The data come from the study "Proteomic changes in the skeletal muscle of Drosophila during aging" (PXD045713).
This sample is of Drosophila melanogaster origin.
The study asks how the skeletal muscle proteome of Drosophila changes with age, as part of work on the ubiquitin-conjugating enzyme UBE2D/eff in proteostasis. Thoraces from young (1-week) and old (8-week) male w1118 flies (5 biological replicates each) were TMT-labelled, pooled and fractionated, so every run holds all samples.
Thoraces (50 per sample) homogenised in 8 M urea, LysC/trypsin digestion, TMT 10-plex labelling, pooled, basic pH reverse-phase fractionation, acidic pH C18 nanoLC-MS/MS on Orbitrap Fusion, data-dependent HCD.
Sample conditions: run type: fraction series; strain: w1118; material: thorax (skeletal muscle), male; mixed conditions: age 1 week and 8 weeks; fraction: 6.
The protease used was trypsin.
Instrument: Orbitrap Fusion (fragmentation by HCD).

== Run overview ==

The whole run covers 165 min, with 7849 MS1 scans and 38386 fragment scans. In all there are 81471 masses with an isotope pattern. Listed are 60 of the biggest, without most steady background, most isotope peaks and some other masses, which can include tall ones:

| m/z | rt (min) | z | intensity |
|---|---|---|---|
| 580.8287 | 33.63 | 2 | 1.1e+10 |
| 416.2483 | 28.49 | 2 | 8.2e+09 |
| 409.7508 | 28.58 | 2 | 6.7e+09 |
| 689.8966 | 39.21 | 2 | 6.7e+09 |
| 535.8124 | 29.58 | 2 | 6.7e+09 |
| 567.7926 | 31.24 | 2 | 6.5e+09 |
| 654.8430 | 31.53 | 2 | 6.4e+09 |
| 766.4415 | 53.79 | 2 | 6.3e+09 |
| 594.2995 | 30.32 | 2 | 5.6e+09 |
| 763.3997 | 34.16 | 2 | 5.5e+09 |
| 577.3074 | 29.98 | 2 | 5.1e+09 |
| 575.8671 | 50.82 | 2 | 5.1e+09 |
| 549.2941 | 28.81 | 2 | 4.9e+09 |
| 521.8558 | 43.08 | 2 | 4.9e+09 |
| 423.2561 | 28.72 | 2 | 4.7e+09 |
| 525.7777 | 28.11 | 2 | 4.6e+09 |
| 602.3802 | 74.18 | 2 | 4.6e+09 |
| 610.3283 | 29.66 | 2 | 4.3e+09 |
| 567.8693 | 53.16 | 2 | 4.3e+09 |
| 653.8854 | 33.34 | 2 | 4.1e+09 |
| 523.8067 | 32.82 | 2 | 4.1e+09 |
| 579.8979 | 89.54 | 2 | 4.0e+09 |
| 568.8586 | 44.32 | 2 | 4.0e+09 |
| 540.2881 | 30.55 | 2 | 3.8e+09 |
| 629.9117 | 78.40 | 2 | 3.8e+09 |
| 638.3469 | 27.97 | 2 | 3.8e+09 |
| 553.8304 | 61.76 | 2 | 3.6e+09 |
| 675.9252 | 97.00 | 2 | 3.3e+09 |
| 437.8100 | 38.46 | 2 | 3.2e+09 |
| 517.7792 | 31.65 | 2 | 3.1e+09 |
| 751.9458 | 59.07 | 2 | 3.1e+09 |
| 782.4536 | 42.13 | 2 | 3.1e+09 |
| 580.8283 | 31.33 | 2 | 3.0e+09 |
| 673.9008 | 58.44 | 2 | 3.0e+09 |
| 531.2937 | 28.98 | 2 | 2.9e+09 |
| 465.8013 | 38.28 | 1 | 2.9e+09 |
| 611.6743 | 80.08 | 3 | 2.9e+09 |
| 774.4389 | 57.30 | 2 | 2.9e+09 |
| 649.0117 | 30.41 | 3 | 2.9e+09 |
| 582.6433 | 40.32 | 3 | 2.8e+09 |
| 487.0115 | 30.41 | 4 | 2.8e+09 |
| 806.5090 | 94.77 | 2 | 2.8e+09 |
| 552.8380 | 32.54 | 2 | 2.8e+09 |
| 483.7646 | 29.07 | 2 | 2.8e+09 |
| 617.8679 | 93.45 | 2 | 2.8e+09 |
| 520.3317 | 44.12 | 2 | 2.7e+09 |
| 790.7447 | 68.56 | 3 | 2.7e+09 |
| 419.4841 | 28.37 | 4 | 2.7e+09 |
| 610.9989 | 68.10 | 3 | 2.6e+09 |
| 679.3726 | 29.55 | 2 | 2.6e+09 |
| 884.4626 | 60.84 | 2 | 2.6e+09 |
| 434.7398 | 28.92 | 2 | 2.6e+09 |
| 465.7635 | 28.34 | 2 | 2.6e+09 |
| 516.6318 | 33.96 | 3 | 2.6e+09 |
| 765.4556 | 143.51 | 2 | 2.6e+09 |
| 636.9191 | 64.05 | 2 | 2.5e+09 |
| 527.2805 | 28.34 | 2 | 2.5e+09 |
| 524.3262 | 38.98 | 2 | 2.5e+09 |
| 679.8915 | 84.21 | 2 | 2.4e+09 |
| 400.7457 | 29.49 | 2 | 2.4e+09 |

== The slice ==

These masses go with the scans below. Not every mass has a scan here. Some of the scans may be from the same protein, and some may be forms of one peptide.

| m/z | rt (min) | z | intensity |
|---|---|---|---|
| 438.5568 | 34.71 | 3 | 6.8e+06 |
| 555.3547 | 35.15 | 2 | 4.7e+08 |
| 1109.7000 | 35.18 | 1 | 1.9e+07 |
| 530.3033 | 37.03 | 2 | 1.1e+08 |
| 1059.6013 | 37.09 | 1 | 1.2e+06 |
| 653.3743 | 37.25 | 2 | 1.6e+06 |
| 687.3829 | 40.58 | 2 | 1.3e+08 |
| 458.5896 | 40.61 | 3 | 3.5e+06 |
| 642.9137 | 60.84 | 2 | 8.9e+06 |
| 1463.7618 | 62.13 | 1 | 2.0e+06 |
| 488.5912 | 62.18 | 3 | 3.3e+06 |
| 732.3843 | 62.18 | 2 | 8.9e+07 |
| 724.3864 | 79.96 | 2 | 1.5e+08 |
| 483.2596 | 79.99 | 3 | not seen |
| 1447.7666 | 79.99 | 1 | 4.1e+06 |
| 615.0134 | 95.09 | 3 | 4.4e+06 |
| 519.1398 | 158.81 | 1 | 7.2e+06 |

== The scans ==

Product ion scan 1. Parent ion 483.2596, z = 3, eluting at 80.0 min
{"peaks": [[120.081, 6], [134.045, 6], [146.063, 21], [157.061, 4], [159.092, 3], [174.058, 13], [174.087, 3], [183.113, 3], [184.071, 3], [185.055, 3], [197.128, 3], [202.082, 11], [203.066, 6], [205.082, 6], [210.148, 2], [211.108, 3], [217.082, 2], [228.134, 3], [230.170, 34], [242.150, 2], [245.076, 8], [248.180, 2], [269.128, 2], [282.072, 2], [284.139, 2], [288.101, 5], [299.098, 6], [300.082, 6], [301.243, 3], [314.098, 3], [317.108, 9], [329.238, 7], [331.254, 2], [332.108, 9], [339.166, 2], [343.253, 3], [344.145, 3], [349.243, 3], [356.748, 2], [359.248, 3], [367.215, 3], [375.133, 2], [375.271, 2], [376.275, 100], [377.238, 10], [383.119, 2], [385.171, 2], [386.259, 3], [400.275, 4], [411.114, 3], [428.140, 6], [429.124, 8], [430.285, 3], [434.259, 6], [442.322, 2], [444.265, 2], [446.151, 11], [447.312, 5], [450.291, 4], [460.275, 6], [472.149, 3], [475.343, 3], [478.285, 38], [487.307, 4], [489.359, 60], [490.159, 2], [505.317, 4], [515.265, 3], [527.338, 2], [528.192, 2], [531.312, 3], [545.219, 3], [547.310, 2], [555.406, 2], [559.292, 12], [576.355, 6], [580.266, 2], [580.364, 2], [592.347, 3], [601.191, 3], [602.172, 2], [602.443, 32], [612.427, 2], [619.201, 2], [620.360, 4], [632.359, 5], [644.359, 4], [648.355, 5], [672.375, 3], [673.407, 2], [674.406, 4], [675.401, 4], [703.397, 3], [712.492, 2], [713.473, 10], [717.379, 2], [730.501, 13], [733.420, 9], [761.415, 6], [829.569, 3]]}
Putative peptide: (+42.01)-MNSDEVQLIK(+229.16)
How sure: 0.99
Protein: Globin (glob1, Q9U1K3)
Assignments:
* 376.275 = y1
* 489.359 = y2
* 602.443 = y3
* 730.501 = y4
* 829.569 = y5
* 174.058 = b1
* 288.101 = b2
* 375.133 = b3
* 490.159 = b4
* 619.201 = b5
* 359.248 = y1-NH3
* 712.492 = y4-H2O
* 713.473 = y4-NH3
* 472.149 = b4-H2O
* 601.191 = b5-H2O
* 602.172 = b5-NH3
* 146.063 = a1
* 174.087 = internal NS-CO
* 184.071 = internal NS-H2O
* 185.055 = internal SD-H2O
* 202.082 = internal NS
* 203.066 = internal SD
* 217.082 = internal DE-CO
* 228.134 = internal VQ
* 242.150 = internal QL
* 245.076 = internal DE
* 299.098 = internal NSD-H2O
* 314.098 = internal SDE-H2O
* 317.108 = internal NSD
* 332.108 = internal SDE
* 344.145 = internal DEV
* 446.151 = internal NSDE
* 230.170 = whole tag

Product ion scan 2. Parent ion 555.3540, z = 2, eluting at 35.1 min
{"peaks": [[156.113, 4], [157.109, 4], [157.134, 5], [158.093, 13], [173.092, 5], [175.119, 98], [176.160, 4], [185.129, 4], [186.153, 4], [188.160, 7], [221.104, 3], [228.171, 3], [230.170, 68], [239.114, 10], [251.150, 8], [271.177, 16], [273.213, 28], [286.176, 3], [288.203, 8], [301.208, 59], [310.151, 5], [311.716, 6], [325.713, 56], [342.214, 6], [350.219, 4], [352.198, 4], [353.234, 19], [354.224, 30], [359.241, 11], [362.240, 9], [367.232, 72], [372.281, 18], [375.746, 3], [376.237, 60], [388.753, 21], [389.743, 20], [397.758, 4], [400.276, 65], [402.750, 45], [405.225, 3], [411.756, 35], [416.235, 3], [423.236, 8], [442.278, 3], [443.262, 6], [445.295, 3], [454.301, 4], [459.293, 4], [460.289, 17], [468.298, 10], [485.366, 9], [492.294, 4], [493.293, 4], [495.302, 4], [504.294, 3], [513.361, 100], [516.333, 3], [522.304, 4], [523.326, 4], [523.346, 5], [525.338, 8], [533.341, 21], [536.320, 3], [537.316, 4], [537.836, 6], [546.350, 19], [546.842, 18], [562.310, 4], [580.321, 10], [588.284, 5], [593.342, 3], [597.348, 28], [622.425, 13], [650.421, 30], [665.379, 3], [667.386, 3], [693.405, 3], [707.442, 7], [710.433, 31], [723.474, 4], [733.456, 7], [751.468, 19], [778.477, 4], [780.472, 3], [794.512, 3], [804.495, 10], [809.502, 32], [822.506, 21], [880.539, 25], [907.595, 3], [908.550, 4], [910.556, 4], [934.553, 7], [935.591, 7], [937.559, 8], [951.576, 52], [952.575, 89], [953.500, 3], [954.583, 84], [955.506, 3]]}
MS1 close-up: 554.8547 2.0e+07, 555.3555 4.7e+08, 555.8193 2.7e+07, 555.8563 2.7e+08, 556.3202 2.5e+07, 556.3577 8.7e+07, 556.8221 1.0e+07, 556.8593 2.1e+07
Putative peptide: (+229.16)-AVLHTALR
How sure: 0.99
Protein: Glucose-6-phosphate isomerase (Pgi, P52029)
Assignments:
* 175.119 = y1
* 288.203 = y2
* 359.241 = y3
* 460.289 = y4
* 597.348 = y5
* 710.433 = y6
* 809.502 = y7
* 301.208 = b1
* 400.276 = b2
* 513.361 = b3
* 650.421 = b4
* 325.713 = b4^2+
* 751.468 = b5
* 376.237 = b5^2+
* 822.506 = b6
* 411.756 = b6^2+
* 935.591 = b7
* 468.298 = b7^2+
* 157.109 = y1-H2O
* 158.093 = y1-NH3
* 271.177 = y2-NH3
* 342.214 = y3-NH3
* 442.278 = y4-H2O
* 443.262 = y4-NH3
* 580.321 = y5-NH3
* 693.405 = y6-NH3
* 733.456 = b5-H2O
* 367.232 = b5-H2O^2+
* 804.495 = b6-H2O
* 402.750 = b6-H2O^2+
* 459.293 = b7-H2O^2+
* 273.213 = a1
* 372.281 = a2
* 485.366 = a3
* 622.425 = a4
* 723.474 = a5
* 794.512 = a6
* 907.595 = a7
* 546.350 = precursor-H2O^2+
* 546.842 = precursor-NH3^2+
* 157.134 = internal AL-CO
* 173.092 = internal TA
* 185.129 = internal AL
* 221.104 = internal HT-H2O
* 239.114 = internal HT
* 251.150 = internal LH
* 286.176 = internal TAL
* 310.151 = internal HTA
* 350.219 = internal VLH
* 352.198 = internal LHT
* 423.236 = internal LHTA
* 230.170 = whole tag

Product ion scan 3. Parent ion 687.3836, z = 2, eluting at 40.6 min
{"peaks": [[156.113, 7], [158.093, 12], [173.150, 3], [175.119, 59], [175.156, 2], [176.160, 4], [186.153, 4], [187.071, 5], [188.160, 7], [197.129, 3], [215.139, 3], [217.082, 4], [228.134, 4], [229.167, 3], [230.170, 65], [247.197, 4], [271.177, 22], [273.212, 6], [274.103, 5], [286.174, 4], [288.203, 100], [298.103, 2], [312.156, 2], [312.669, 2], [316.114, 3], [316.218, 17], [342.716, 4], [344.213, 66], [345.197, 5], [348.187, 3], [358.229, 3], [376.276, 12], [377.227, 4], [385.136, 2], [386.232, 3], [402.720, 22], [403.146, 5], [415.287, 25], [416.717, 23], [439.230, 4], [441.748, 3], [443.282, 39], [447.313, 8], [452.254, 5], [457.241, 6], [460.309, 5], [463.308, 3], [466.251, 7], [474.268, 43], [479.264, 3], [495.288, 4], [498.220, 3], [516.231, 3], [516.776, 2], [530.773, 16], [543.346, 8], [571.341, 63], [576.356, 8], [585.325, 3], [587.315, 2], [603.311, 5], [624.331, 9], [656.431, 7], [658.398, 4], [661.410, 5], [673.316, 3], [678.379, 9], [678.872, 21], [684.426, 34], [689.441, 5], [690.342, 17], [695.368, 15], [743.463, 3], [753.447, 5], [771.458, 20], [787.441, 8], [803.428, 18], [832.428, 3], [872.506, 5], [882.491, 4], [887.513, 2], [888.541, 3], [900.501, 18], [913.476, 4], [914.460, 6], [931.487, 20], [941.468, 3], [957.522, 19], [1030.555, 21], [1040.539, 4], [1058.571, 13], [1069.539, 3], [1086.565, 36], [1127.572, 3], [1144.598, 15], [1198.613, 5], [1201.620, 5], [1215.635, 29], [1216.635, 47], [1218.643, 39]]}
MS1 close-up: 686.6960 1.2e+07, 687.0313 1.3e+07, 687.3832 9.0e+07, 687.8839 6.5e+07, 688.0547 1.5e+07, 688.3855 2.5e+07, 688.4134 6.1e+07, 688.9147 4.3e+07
Putative peptide: (+229.16)-NVQLSEGEIR
How sure: 0.99
Protein: Serine/threonine-protein phosphatase alpha-3 isoform (Pp1-13C, Q05547) (or a close relative)
Assignments:
* 175.119 = y1
* 288.203 = y2
* 474.268 = y4
* 603.311 = y5
* 690.342 = y6
* 803.428 = y7
* 931.487 = y8
* 466.251 = y8^2+
* 1030.555 = y9
* 344.213 = b1
* 443.282 = b2
* 571.341 = b3
* 684.426 = b4
* 771.458 = b5
* 900.501 = b6
* 957.522 = b7
* 1086.565 = b8
* 158.093 = y1-NH3
* 271.177 = y2-NH3
* 457.241 = y4-NH3
* 673.316 = y6-NH3
* 913.476 = y8-H2O
* 914.460 = y8-NH3
* 753.447 = b5-H2O
* 882.491 = b6-H2O
* 1069.539 = b8-NH3
* 316.218 = a1
* 415.287 = a2
* 543.346 = a3
* 656.431 = a4
* 743.463 = a5
* 872.506 = a6
* 1058.571 = a8
* 678.379 = precursor-H2O^2+
* 678.872 = precursor-NH3^2+
* 187.071 = internal EG
* 217.082 = internal SE
* 228.134 = internal VQ
* 274.103 = internal SEG
* 298.103 = internal EGE-H2O
* 316.114 = internal EGE
* 403.146 = internal SEGE
* 230.170 = whole tag
Probably mixed in: (+229.16)-QHEAHVEIAQLEAK(+229.16) (3+), giving y1 376.276, y2 447.313, b2 495.288, y3 576.356, b3 624.331, y4 689.441, b4 695.368, b5 832.428, y6 888.541

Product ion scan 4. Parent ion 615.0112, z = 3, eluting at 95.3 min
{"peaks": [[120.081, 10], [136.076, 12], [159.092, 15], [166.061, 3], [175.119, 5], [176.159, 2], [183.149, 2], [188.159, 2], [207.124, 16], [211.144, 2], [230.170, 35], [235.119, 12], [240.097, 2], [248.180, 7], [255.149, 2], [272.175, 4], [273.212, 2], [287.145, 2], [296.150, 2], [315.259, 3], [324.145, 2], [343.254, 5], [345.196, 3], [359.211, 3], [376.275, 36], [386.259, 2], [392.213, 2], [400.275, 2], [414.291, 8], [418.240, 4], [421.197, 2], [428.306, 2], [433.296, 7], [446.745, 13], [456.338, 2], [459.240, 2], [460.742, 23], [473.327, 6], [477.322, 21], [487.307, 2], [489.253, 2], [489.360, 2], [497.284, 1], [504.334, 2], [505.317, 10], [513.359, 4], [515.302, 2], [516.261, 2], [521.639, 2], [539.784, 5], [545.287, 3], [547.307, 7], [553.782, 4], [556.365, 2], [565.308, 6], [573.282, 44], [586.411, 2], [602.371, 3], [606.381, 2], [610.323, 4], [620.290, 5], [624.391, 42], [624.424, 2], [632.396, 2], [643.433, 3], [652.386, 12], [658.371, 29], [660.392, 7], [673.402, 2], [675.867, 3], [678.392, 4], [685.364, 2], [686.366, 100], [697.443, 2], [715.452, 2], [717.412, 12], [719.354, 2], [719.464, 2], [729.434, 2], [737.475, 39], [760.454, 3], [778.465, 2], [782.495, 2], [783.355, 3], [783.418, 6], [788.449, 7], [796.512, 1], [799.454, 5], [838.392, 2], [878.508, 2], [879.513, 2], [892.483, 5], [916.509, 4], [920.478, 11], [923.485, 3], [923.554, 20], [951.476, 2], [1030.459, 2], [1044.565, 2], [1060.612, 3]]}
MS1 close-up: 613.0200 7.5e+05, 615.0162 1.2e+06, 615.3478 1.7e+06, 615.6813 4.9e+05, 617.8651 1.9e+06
Putative peptide: (+229.16)-DNGGLPHWLFTK(+229.16)
How sure: 0.99
Protein: Beta galactosidase, isoform A (Gal, Q9VMJ5)
Assignments:
* 376.275 = y1
* 477.322 = y2
* 624.391 = y3
* 737.475 = y4
* 923.554 = y5
* 1060.612 = y6
* 345.196 = b1
* 459.240 = b2
* 516.261 = b3
* 573.282 = b4
* 686.366 = b5
* 783.418 = b6
* 920.478 = b7
* 460.742 = b7^2+
* 553.782 = b8^2+
* 610.323 = b9^2+
* 606.381 = y3-H2O
* 719.464 = y4-H2O
* 545.287 = a4
* 658.371 = a5
* 892.483 = a7
* 183.149 = internal LP-CO
* 207.124 = internal PH-CO
* 211.144 = internal LP
* 235.119 = internal PH
* 296.150 = internal HW-CO
* 324.145 = internal HW
* 421.197 = internal PHW
* 120.081 = imm. F
* 159.092 = imm. W
* 230.170 = whole tag

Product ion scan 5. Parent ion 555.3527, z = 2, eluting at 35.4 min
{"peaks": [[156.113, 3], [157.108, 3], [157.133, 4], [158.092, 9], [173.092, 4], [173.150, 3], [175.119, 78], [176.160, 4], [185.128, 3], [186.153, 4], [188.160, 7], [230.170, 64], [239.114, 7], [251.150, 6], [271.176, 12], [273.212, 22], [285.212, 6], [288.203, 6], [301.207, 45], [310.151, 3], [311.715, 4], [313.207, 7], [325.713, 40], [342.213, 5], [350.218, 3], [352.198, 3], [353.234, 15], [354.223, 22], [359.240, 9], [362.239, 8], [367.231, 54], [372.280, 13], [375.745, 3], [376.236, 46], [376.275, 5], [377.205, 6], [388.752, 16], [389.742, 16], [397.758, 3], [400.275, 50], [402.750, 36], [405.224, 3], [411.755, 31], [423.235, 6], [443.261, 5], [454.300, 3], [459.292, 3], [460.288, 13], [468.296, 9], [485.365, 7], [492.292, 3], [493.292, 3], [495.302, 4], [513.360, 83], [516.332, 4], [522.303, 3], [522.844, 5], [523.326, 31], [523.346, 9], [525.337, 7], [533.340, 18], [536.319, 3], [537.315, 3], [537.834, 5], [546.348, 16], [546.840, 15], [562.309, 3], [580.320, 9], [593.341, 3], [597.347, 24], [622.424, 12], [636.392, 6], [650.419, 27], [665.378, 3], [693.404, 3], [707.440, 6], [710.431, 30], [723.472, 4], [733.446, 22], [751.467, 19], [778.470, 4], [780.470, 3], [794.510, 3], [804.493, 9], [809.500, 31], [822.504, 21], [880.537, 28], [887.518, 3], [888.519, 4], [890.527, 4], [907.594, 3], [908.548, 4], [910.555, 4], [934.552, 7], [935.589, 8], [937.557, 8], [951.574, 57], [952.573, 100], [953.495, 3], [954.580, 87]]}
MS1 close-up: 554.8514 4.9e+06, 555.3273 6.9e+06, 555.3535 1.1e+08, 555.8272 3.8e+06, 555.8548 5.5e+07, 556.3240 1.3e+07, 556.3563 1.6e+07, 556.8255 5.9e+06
The same precursor as scan 2 and at about the same time. The peaks in common include scan 2's b7^2+, y1, y2, y3, y4, y5, y6 and y7.
Putative peptide: (+229.16)-AVLHTALR
How sure: 0.99
Protein: Glucose-6-phosphate isomerase (Pgi, P52029)
Assignments:
* 175.119 = y1
* 288.203 = y2
* 359.240 = y3
* 460.288 = y4
* 597.347 = y5
* 710.431 = y6
* 809.500 = y7
* 301.207 = b1
* 400.275 = b2
* 513.360 = b3
* 650.419 = b4
* 325.713 = b4^2+
* 751.467 = b5
* 376.236 = b5^2+
* 822.504 = b6
* 411.755 = b6^2+
* 935.589 = b7
* 468.296 = b7^2+
* 157.108 = y1-H2O
* 158.092 = y1-NH3
* 271.176 = y2-NH3
* 342.213 = y3-NH3
* 443.261 = y4-NH3
* 580.320 = y5-NH3
* 693.404 = y6-NH3
* 367.231 = b5-H2O^2+
* 804.493 = b6-H2O
* 402.750 = b6-H2O^2+
* 459.292 = b7-H2O^2+
* 273.212 = a1
* 372.280 = a2
* 485.365 = a3
* 622.424 = a4
* 723.472 = a5
* 794.510 = a6
* 907.594 = a7
* 546.348 = precursor-H2O^2+
* 546.840 = precursor-NH3^2+
* 157.133 = internal AL-CO
* 173.092 = internal TA
* 185.128 = internal AL
* 239.114 = internal HT
* 251.150 = internal LH
* 310.151 = internal HTA
* 350.218 = internal VLH
* 352.198 = internal LHT
* 423.235 = internal LHTA
* 230.170 = whole tag

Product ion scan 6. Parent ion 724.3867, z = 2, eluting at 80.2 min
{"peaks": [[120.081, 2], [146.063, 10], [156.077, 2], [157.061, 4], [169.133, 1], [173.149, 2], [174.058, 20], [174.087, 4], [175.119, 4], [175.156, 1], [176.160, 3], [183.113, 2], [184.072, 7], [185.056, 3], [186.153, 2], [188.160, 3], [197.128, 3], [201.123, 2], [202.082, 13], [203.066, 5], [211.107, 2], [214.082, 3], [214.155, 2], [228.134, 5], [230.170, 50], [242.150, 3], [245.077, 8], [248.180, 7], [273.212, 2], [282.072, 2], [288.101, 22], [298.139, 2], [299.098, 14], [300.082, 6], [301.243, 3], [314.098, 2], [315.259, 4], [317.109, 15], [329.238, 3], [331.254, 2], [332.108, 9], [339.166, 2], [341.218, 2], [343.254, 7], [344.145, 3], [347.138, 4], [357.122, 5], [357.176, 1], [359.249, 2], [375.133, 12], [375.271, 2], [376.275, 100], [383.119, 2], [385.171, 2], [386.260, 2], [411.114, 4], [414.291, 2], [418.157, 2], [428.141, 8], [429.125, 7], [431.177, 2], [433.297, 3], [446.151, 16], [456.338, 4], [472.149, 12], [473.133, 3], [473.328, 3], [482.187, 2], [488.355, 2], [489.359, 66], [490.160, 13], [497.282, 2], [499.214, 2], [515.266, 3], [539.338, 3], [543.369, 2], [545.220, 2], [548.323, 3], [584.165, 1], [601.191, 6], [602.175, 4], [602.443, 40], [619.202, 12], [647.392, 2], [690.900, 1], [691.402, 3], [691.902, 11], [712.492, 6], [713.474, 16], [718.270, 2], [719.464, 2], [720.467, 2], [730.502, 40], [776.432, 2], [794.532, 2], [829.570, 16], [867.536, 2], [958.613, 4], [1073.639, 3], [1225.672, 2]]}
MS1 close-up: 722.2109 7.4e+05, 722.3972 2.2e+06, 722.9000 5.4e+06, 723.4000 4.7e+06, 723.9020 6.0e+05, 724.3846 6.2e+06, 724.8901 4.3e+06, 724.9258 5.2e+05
Same neutral mass as scan 1, at another charge and at about the same time. Shared peaks include that scan's b3, b4, b5, y1, y2, y3, y4 and y5.
Putative peptide: (+42.01)-MNSDEVQLIK(+229.16)
How sure: 0.99
Protein: Globin (glob1, Q9U1K3)
Assignments:
* 376.275 = y1
* 489.359 = y2
* 602.443 = y3
* 730.502 = y4
* 829.570 = y5
* 958.613 = y6
* 1073.639 = y7
* 174.058 = b1
* 288.101 = b2
* 375.133 = b3
* 490.160 = b4
* 619.202 = b5
* 718.270 = b6
* 359.249 = y1-NH3
* 712.492 = y4-H2O
* 713.474 = y4-NH3
* 357.122 = b3-H2O
* 472.149 = b4-H2O
* 473.133 = b4-NH3
* 601.191 = b5-H2O
* 602.175 = b5-NH3
* 146.063 = a1
* 347.138 = a3
* 174.087 = internal NS-CO
* 184.072 = internal NS-H2O
* 185.056 = internal SD-H2O
* 202.082 = internal NS
* 203.066 = internal SD
* 214.155 = internal QL-CO
* 228.134 = internal VQ
* 242.150 = internal QL
* 245.077 = internal DE
* 299.098 = internal NSD-H2O
* 314.098 = internal SDE-H2O
* 317.109 = internal NSD
* 332.108 = internal SDE
* 339.166 = internal EVQ-H2O
* 341.218 = internal VQL
* 344.145 = internal DEV
* 357.176 = internal EVQ
* 431.177 = internal SDEV
* 446.151 = internal NSDE
* 230.170 = whole tag

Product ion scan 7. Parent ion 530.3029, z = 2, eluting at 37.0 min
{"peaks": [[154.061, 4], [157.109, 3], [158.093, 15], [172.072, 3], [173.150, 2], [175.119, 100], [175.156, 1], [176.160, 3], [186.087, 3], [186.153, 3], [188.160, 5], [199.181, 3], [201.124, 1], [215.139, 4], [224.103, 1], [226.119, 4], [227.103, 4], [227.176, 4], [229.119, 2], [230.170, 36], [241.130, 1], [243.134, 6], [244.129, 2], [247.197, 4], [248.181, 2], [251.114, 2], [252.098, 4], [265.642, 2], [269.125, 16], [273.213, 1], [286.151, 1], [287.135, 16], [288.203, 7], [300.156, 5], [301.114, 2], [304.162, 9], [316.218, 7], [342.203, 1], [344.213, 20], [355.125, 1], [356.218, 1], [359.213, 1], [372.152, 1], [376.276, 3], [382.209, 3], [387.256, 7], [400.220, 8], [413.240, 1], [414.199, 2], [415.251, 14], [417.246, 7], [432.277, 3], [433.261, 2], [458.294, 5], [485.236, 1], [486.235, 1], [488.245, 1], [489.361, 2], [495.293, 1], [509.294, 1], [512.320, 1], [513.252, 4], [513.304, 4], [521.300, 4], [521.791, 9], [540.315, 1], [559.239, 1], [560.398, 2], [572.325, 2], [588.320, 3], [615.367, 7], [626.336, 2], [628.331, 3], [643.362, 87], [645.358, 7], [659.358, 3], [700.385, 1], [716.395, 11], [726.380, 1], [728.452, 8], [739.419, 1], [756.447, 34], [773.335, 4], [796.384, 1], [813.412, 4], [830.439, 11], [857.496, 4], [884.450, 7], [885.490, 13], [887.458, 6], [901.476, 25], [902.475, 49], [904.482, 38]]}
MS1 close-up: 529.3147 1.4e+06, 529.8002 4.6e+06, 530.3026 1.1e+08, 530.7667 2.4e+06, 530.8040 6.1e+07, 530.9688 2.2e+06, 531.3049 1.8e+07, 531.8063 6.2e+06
Putative peptide: (+229.16)-NADLLER
How sure: 0.90
Protein: SD01848p (CPT2, Q8MQY1)
Assignments:
* 175.119 = y1
* 304.162 = y2
* 417.246 = y3
* 645.358 = y5
* 716.395 = y6
* 344.213 = b1
* 415.251 = b2
* 643.362 = b4
* 756.447 = b5
* 885.490 = b6
* 157.109 = y1-H2O
* 158.093 = y1-NH3
* 286.151 = y2-H2O
* 287.135 = y2-NH3
* 400.220 = y3-NH3
* 512.320 = y4-H2O
* 513.304 = y4-NH3
* 628.331 = y5-NH3
* 513.252 = b3-NH3
* 626.336 = b4-NH3
* 739.419 = b5-NH3
* 316.218 = a1
* 387.256 = a2
* 615.367 = a4
* 728.452 = a5
* 857.496 = a6
* 521.300 = precursor-H2O^2+
* 521.791 = precursor-NH3^2+
* 199.181 = internal LL-CO
* 201.124 = internal DL-CO
* 215.139 = internal LE-CO
* 227.176 = internal LL
* 229.119 = internal DL
* 243.134 = internal LE
* 300.156 = internal ADL
* 342.203 = internal DLL
* 356.218 = internal LLE
* 413.240 = internal ADLL
* 230.170 = whole tag

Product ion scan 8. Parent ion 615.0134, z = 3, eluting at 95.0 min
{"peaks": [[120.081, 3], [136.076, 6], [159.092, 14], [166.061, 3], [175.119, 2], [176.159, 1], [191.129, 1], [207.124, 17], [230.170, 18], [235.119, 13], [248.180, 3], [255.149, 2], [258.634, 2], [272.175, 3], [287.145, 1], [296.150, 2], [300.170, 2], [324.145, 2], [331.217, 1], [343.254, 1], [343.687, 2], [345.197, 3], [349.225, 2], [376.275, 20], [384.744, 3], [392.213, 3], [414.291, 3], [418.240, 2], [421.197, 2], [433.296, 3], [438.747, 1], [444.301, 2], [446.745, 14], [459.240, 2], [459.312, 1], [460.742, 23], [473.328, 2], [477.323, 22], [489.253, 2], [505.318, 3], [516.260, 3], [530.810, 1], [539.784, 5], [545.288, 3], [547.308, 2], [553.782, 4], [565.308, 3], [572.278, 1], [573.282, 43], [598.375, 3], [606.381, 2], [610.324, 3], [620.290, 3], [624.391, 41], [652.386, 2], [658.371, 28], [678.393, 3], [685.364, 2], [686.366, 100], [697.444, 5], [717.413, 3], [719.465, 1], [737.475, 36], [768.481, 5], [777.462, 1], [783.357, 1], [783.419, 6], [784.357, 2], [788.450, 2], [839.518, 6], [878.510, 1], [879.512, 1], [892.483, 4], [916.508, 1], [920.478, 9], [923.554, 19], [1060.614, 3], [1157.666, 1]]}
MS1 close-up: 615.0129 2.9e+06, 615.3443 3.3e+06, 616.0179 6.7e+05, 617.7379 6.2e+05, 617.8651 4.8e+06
Same precursor as scan 4 and at about the same time. Recurring here: scan 4's b8^2+, b9^2+, y1, y2, y3, y4, y5 and y6.
Putative peptide: (+229.16)-DNGGLPHWLFTK(+229.16)
How sure: 0.99
Protein: Beta galactosidase, isoform A (Gal, Q9VMJ5)
Assignments:
* 376.275 = y1
* 477.323 = y2
* 624.391 = y3
* 737.475 = y4
* 923.554 = y5
* 1060.614 = y6
* 530.810 = y6^2+
* 1157.666 = y7
* 345.197 = b1
* 459.240 = b2
* 516.260 = b3
* 573.282 = b4
* 686.366 = b5
* 783.419 = b6
* 920.478 = b7
* 460.742 = b7^2+
* 553.782 = b8^2+
* 610.324 = b9^2+
* 459.312 = y2-H2O
* 606.381 = y3-H2O
* 719.465 = y4-H2O
* 545.288 = a4
* 658.371 = a5
* 892.483 = a7
* 207.124 = internal PH-CO
* 235.119 = internal PH
* 272.175 = internal WL-CO
* 296.150 = internal HW-CO
* 300.170 = internal WL
* 324.145 = internal HW
* 421.197 = internal PHW
* 120.081 = imm. F
* 159.092 = imm. W
* 230.170 = whole tag

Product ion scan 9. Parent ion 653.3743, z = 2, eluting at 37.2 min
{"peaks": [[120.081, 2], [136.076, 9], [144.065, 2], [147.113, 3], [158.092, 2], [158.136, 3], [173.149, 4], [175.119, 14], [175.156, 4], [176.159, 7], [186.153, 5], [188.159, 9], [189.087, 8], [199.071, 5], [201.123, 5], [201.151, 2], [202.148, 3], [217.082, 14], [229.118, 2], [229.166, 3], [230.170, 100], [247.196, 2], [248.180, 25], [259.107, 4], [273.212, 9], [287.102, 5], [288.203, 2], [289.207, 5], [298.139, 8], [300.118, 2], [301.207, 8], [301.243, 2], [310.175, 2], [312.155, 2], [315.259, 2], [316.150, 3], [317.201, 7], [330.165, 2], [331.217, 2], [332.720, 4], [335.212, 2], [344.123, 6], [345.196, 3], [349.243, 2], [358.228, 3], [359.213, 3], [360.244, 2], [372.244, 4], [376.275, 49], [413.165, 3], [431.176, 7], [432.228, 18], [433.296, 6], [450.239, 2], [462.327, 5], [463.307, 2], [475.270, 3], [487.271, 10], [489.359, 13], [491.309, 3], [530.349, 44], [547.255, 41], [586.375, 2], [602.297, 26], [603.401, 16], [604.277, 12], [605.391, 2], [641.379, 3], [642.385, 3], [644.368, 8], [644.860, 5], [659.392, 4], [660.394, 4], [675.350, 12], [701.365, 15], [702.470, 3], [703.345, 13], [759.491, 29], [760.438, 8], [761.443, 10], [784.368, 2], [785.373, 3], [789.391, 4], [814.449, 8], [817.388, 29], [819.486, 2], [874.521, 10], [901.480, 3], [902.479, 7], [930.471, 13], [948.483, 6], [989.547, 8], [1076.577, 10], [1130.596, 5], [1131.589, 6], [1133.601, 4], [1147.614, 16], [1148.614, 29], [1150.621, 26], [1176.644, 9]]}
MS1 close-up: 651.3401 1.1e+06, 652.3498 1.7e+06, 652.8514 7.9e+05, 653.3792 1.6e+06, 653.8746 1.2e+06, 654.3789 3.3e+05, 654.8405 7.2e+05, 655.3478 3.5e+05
Putative peptide: (+229.16)-SDDGVNIK(+229.16)
How sure: 0.99
Protein: Zinc finger matrin-type protein CG9776 (CG9776, Q9V468)
Assignments:
* 376.275 = y1
* 489.359 = y2
* 603.401 = y3
* 702.470 = y4
* 759.491 = y5
* 874.521 = y6
* 989.547 = y7
* 317.201 = b1
* 432.228 = b2
* 547.255 = b3
* 604.277 = b4
* 703.345 = b5
* 817.388 = b6
* 930.471 = b7
* 586.375 = y3-NH3
* 289.207 = a1
* 675.350 = a5
* 789.391 = a6
* 902.479 = a7
* 644.368 = precursor-H2O^2+
* 644.860 = precursor-NH3^2+
* 230.170 = whole tag

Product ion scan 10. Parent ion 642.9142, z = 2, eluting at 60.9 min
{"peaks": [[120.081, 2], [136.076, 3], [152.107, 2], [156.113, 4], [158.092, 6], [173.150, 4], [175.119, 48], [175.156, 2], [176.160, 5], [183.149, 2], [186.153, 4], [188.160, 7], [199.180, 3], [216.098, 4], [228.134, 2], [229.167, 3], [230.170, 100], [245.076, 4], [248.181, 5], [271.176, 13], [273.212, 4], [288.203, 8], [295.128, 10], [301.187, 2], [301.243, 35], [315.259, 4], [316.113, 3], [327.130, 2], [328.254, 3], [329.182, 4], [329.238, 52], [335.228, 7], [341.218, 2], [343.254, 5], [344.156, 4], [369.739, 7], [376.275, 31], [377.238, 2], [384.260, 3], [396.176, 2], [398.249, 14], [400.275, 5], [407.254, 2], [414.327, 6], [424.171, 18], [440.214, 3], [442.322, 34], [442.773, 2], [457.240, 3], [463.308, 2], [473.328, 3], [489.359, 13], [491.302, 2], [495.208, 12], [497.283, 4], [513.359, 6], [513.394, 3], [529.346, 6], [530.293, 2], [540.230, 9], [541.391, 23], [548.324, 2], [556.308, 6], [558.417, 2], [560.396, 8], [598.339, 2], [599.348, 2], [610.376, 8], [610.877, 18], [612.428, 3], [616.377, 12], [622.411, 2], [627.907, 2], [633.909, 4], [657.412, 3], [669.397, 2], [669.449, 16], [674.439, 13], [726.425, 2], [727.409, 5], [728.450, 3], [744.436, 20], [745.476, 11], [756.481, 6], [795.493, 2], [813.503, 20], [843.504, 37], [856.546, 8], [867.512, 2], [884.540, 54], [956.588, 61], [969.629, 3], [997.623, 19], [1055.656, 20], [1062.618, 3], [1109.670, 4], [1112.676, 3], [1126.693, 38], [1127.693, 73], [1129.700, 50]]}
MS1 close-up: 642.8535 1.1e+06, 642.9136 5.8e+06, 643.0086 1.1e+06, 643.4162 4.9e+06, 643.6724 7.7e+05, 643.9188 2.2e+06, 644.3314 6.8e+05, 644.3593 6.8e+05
Putative peptide: (+229.16)-VIVQSGAIIR
How sure: 0.99
Protein: Dynactin subunit 5 (DCTN5-p25, Q9VJQ6)
Assignments:
* 175.119 = y1
* 288.203 = y2
* 529.346 = y5
* 616.377 = y6
* 744.436 = y7
* 843.504 = y8
* 956.588 = y9
* 329.238 = b1
* 442.322 = b2
* 541.391 = b3
* 669.449 = b4
* 756.481 = b5
* 813.503 = b6
* 884.540 = b7
* 997.623 = b8
* 158.092 = y1-NH3
* 271.176 = y2-NH3
* 384.260 = y3-NH3
* 599.348 = y6-NH3
* 726.425 = y7-H2O
* 727.409 = y7-NH3
* 795.493 = b6-H2O
* 867.512 = b7-NH3
* 301.243 = a1
* 414.327 = a2
* 513.394 = a3
* 856.546 = a7
* 969.629 = a8
* 633.909 = precursor-H2O^2+
* 216.098 = internal QS
* 228.134 = internal VQ
* 329.182 = internal SGAI
* 341.218 = internal IVQ
* 344.156 = internal QSGA
* 230.170 = whole tag

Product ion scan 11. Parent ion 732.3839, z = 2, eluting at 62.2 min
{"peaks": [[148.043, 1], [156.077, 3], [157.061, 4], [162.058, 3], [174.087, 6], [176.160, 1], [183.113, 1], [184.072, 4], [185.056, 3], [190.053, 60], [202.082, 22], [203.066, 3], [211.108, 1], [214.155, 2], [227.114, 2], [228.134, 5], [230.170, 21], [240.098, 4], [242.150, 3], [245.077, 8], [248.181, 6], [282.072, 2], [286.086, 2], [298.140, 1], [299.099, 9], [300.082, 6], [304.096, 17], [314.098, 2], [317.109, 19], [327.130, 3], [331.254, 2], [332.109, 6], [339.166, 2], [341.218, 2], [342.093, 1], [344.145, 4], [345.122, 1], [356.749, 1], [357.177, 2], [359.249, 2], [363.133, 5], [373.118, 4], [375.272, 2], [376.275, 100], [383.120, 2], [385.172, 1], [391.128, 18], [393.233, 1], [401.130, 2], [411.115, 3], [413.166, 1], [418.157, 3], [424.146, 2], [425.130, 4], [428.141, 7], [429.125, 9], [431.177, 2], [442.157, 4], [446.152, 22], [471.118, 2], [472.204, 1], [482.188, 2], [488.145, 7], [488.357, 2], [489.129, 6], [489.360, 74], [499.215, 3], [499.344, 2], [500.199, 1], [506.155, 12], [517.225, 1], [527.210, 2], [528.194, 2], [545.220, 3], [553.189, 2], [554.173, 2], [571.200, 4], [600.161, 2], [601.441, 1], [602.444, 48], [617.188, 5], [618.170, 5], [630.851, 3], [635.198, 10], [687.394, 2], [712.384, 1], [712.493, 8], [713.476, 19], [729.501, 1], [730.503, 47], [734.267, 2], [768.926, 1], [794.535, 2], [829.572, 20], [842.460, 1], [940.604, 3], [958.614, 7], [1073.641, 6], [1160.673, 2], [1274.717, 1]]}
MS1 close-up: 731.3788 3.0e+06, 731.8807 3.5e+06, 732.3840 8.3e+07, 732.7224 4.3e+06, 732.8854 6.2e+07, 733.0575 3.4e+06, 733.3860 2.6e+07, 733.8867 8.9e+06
Against scan 6, the neutral mass is about 15.99 Da heavier. Shared peaks include that scan's y1, y2, y3, y4, y5, y6 and y7. Moved by the same mass: that scan's b1 to 190.053, b2 to 304.096, b3 to 391.128, b4 to 506.155, b5 to 635.198.
Putative peptide: (+42.01)-M(+15.99)NSDEVQLIK(+229.16)
How sure: 0.99
Protein: Globin (glob1, Q9U1K3)
Assignments:
* 376.275 = y1
* 489.360 = y2
* 602.444 = y3
* 730.503 = y4
* 829.572 = y5
* 958.614 = y6
* 1073.641 = y7
* 1160.673 = y8
* 1274.717 = y9
* 190.053 = b1
* 304.096 = b2
* 391.128 = b3
* 506.155 = b4
* 635.198 = b5
* 734.267 = b6
* 359.249 = y1-NH3
* 712.493 = y4-H2O
* 713.476 = y4-NH3
* 940.604 = y6-H2O
* 240.098 = b2-CH4SO
* 286.086 = b2-H2O
* 327.130 = b3-CH4SO
* 373.118 = b3-H2O
* 442.157 = b4-CH4SO
* 488.145 = b4-H2O
* 489.129 = b4-NH3
* 571.200 = b5-CH4SO
* 617.188 = b5-H2O
* 618.170 = b5-NH3
* 162.058 = a1
* 363.133 = a3
* 174.087 = internal NS-CO
* 184.072 = internal NS-H2O
* 185.056 = internal SD-H2O
* 202.082 = internal NS
* 203.066 = internal SD
* 214.155 = internal QL-CO
* 228.134 = internal VQ
* 242.150 = internal QL
* 245.077 = internal DE
* 299.099 = internal NSD-H2O
* 314.098 = internal SDE-H2O
* 317.109 = internal NSD
* 332.109 = internal SDE
* 339.166 = internal EVQ-H2O
* 341.218 = internal VQL
* 344.145 = internal DEV
* 357.177 = internal EVQ
* 431.177 = internal SDEV
* 446.152 = internal NSDE
* 472.204 = internal DEVQ
* 230.170 = whole tag

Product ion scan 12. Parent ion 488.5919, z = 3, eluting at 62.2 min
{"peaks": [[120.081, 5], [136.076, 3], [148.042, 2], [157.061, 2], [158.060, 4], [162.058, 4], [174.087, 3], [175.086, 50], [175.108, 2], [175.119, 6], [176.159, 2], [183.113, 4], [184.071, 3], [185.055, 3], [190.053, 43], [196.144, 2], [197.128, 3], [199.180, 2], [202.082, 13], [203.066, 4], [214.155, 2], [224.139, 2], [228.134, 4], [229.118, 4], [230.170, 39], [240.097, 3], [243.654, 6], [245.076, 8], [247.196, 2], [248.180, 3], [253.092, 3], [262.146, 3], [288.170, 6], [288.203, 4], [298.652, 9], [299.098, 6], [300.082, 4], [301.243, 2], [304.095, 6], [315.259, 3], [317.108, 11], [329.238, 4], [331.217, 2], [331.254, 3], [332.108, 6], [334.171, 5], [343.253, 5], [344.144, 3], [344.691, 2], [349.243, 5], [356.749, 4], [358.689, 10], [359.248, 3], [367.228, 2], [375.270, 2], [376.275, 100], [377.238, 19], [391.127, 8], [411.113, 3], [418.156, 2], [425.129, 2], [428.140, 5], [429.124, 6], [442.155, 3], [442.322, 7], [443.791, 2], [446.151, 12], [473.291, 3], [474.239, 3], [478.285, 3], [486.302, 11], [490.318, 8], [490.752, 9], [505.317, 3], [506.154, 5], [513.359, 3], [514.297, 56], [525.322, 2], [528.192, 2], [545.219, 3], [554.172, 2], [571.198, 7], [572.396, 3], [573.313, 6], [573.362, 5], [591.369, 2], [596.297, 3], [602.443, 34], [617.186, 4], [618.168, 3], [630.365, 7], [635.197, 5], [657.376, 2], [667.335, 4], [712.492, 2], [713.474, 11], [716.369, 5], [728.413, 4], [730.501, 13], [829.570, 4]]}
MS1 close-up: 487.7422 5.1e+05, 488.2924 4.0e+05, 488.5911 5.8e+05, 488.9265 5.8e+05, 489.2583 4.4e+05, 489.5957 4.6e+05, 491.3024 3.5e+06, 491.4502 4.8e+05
Same neutral mass as scan 11, at another charge and at about the same time. Recurring here: that scan's b2, b3, b4, b5, y1, y3, y4 and y5.
Putative peptide: (+42.01)-M(+15.99)NSDEVQLIK(+229.16)
How sure: 0.99
Protein: Globin (glob1, Q9U1K3)
Assignments:
* 376.275 = y1
* 602.443 = y3
* 730.501 = y4
* 829.570 = y5
* 190.053 = b1
* 304.095 = b2
* 391.127 = b3
* 506.154 = b4
* 635.197 = b5
* 359.248 = y1-NH3
* 712.492 = y4-H2O
* 713.474 = y4-NH3
* 240.097 = b2-CH4SO
* 442.155 = b4-CH4SO
* 571.198 = b5-CH4SO
* 617.186 = b5-H2O
* 618.168 = b5-NH3
* 162.058 = a1
* 299.098 = internal NSD-H2O
* 317.108 = internal NSD
* 332.108 = internal SDE
* 344.144 = internal DEV
* 446.151 = internal NSDE
* 230.170 = whole tag

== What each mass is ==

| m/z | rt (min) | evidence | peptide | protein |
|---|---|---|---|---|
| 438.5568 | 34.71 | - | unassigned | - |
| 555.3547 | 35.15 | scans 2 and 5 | (+229.16)-AVLHTALR | Pgi |
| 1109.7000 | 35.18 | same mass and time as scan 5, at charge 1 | (+229.16)-AVLHTALR | Pgi |
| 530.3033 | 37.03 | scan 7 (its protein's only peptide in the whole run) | (+229.16)-NADLLER | CPT2 (rests on one peptide) |
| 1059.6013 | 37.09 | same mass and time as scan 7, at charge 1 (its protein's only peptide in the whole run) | (+229.16)-NADLLER | CPT2 (rests on one peptide) |
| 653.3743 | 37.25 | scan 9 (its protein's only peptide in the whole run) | (+229.16)-SDDGVNIK(+229.16) | CG9776 (rests on one peptide) |
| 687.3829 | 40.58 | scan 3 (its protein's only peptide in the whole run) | (+229.16)-NVQLSEGEIR | Pp1-13C (or a close relative) (rests on one peptide) |
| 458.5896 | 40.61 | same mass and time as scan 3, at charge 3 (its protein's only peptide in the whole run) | (+229.16)-NVQLSEGEIR | Pp1-13C (or a close relative) (rests on one peptide) |
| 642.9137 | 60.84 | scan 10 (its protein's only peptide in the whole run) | (+229.16)-VIVQSGAIIR | DCTN5-p25 (rests on one peptide) |
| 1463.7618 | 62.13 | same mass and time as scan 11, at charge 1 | (+42.01)-M(+15.99)NSDEVQLIK(+229.16) | glob1 |
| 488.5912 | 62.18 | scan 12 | (+42.01)-M(+15.99)NSDEVQLIK(+229.16) | glob1 |
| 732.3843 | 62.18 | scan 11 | (+42.01)-M(+15.99)NSDEVQLIK(+229.16) | glob1 |
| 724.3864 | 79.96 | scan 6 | (+42.01)-MNSDEVQLIK(+229.16) | glob1 |
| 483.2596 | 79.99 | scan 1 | (+42.01)-MNSDEVQLIK(+229.16) | glob1 |
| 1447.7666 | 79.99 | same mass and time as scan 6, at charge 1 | (+42.01)-MNSDEVQLIK(+229.16) | glob1 |
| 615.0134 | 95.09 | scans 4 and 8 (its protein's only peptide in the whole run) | (+229.16)-DNGGLPHWLFTK(+229.16) | Gal (rests on one peptide) |
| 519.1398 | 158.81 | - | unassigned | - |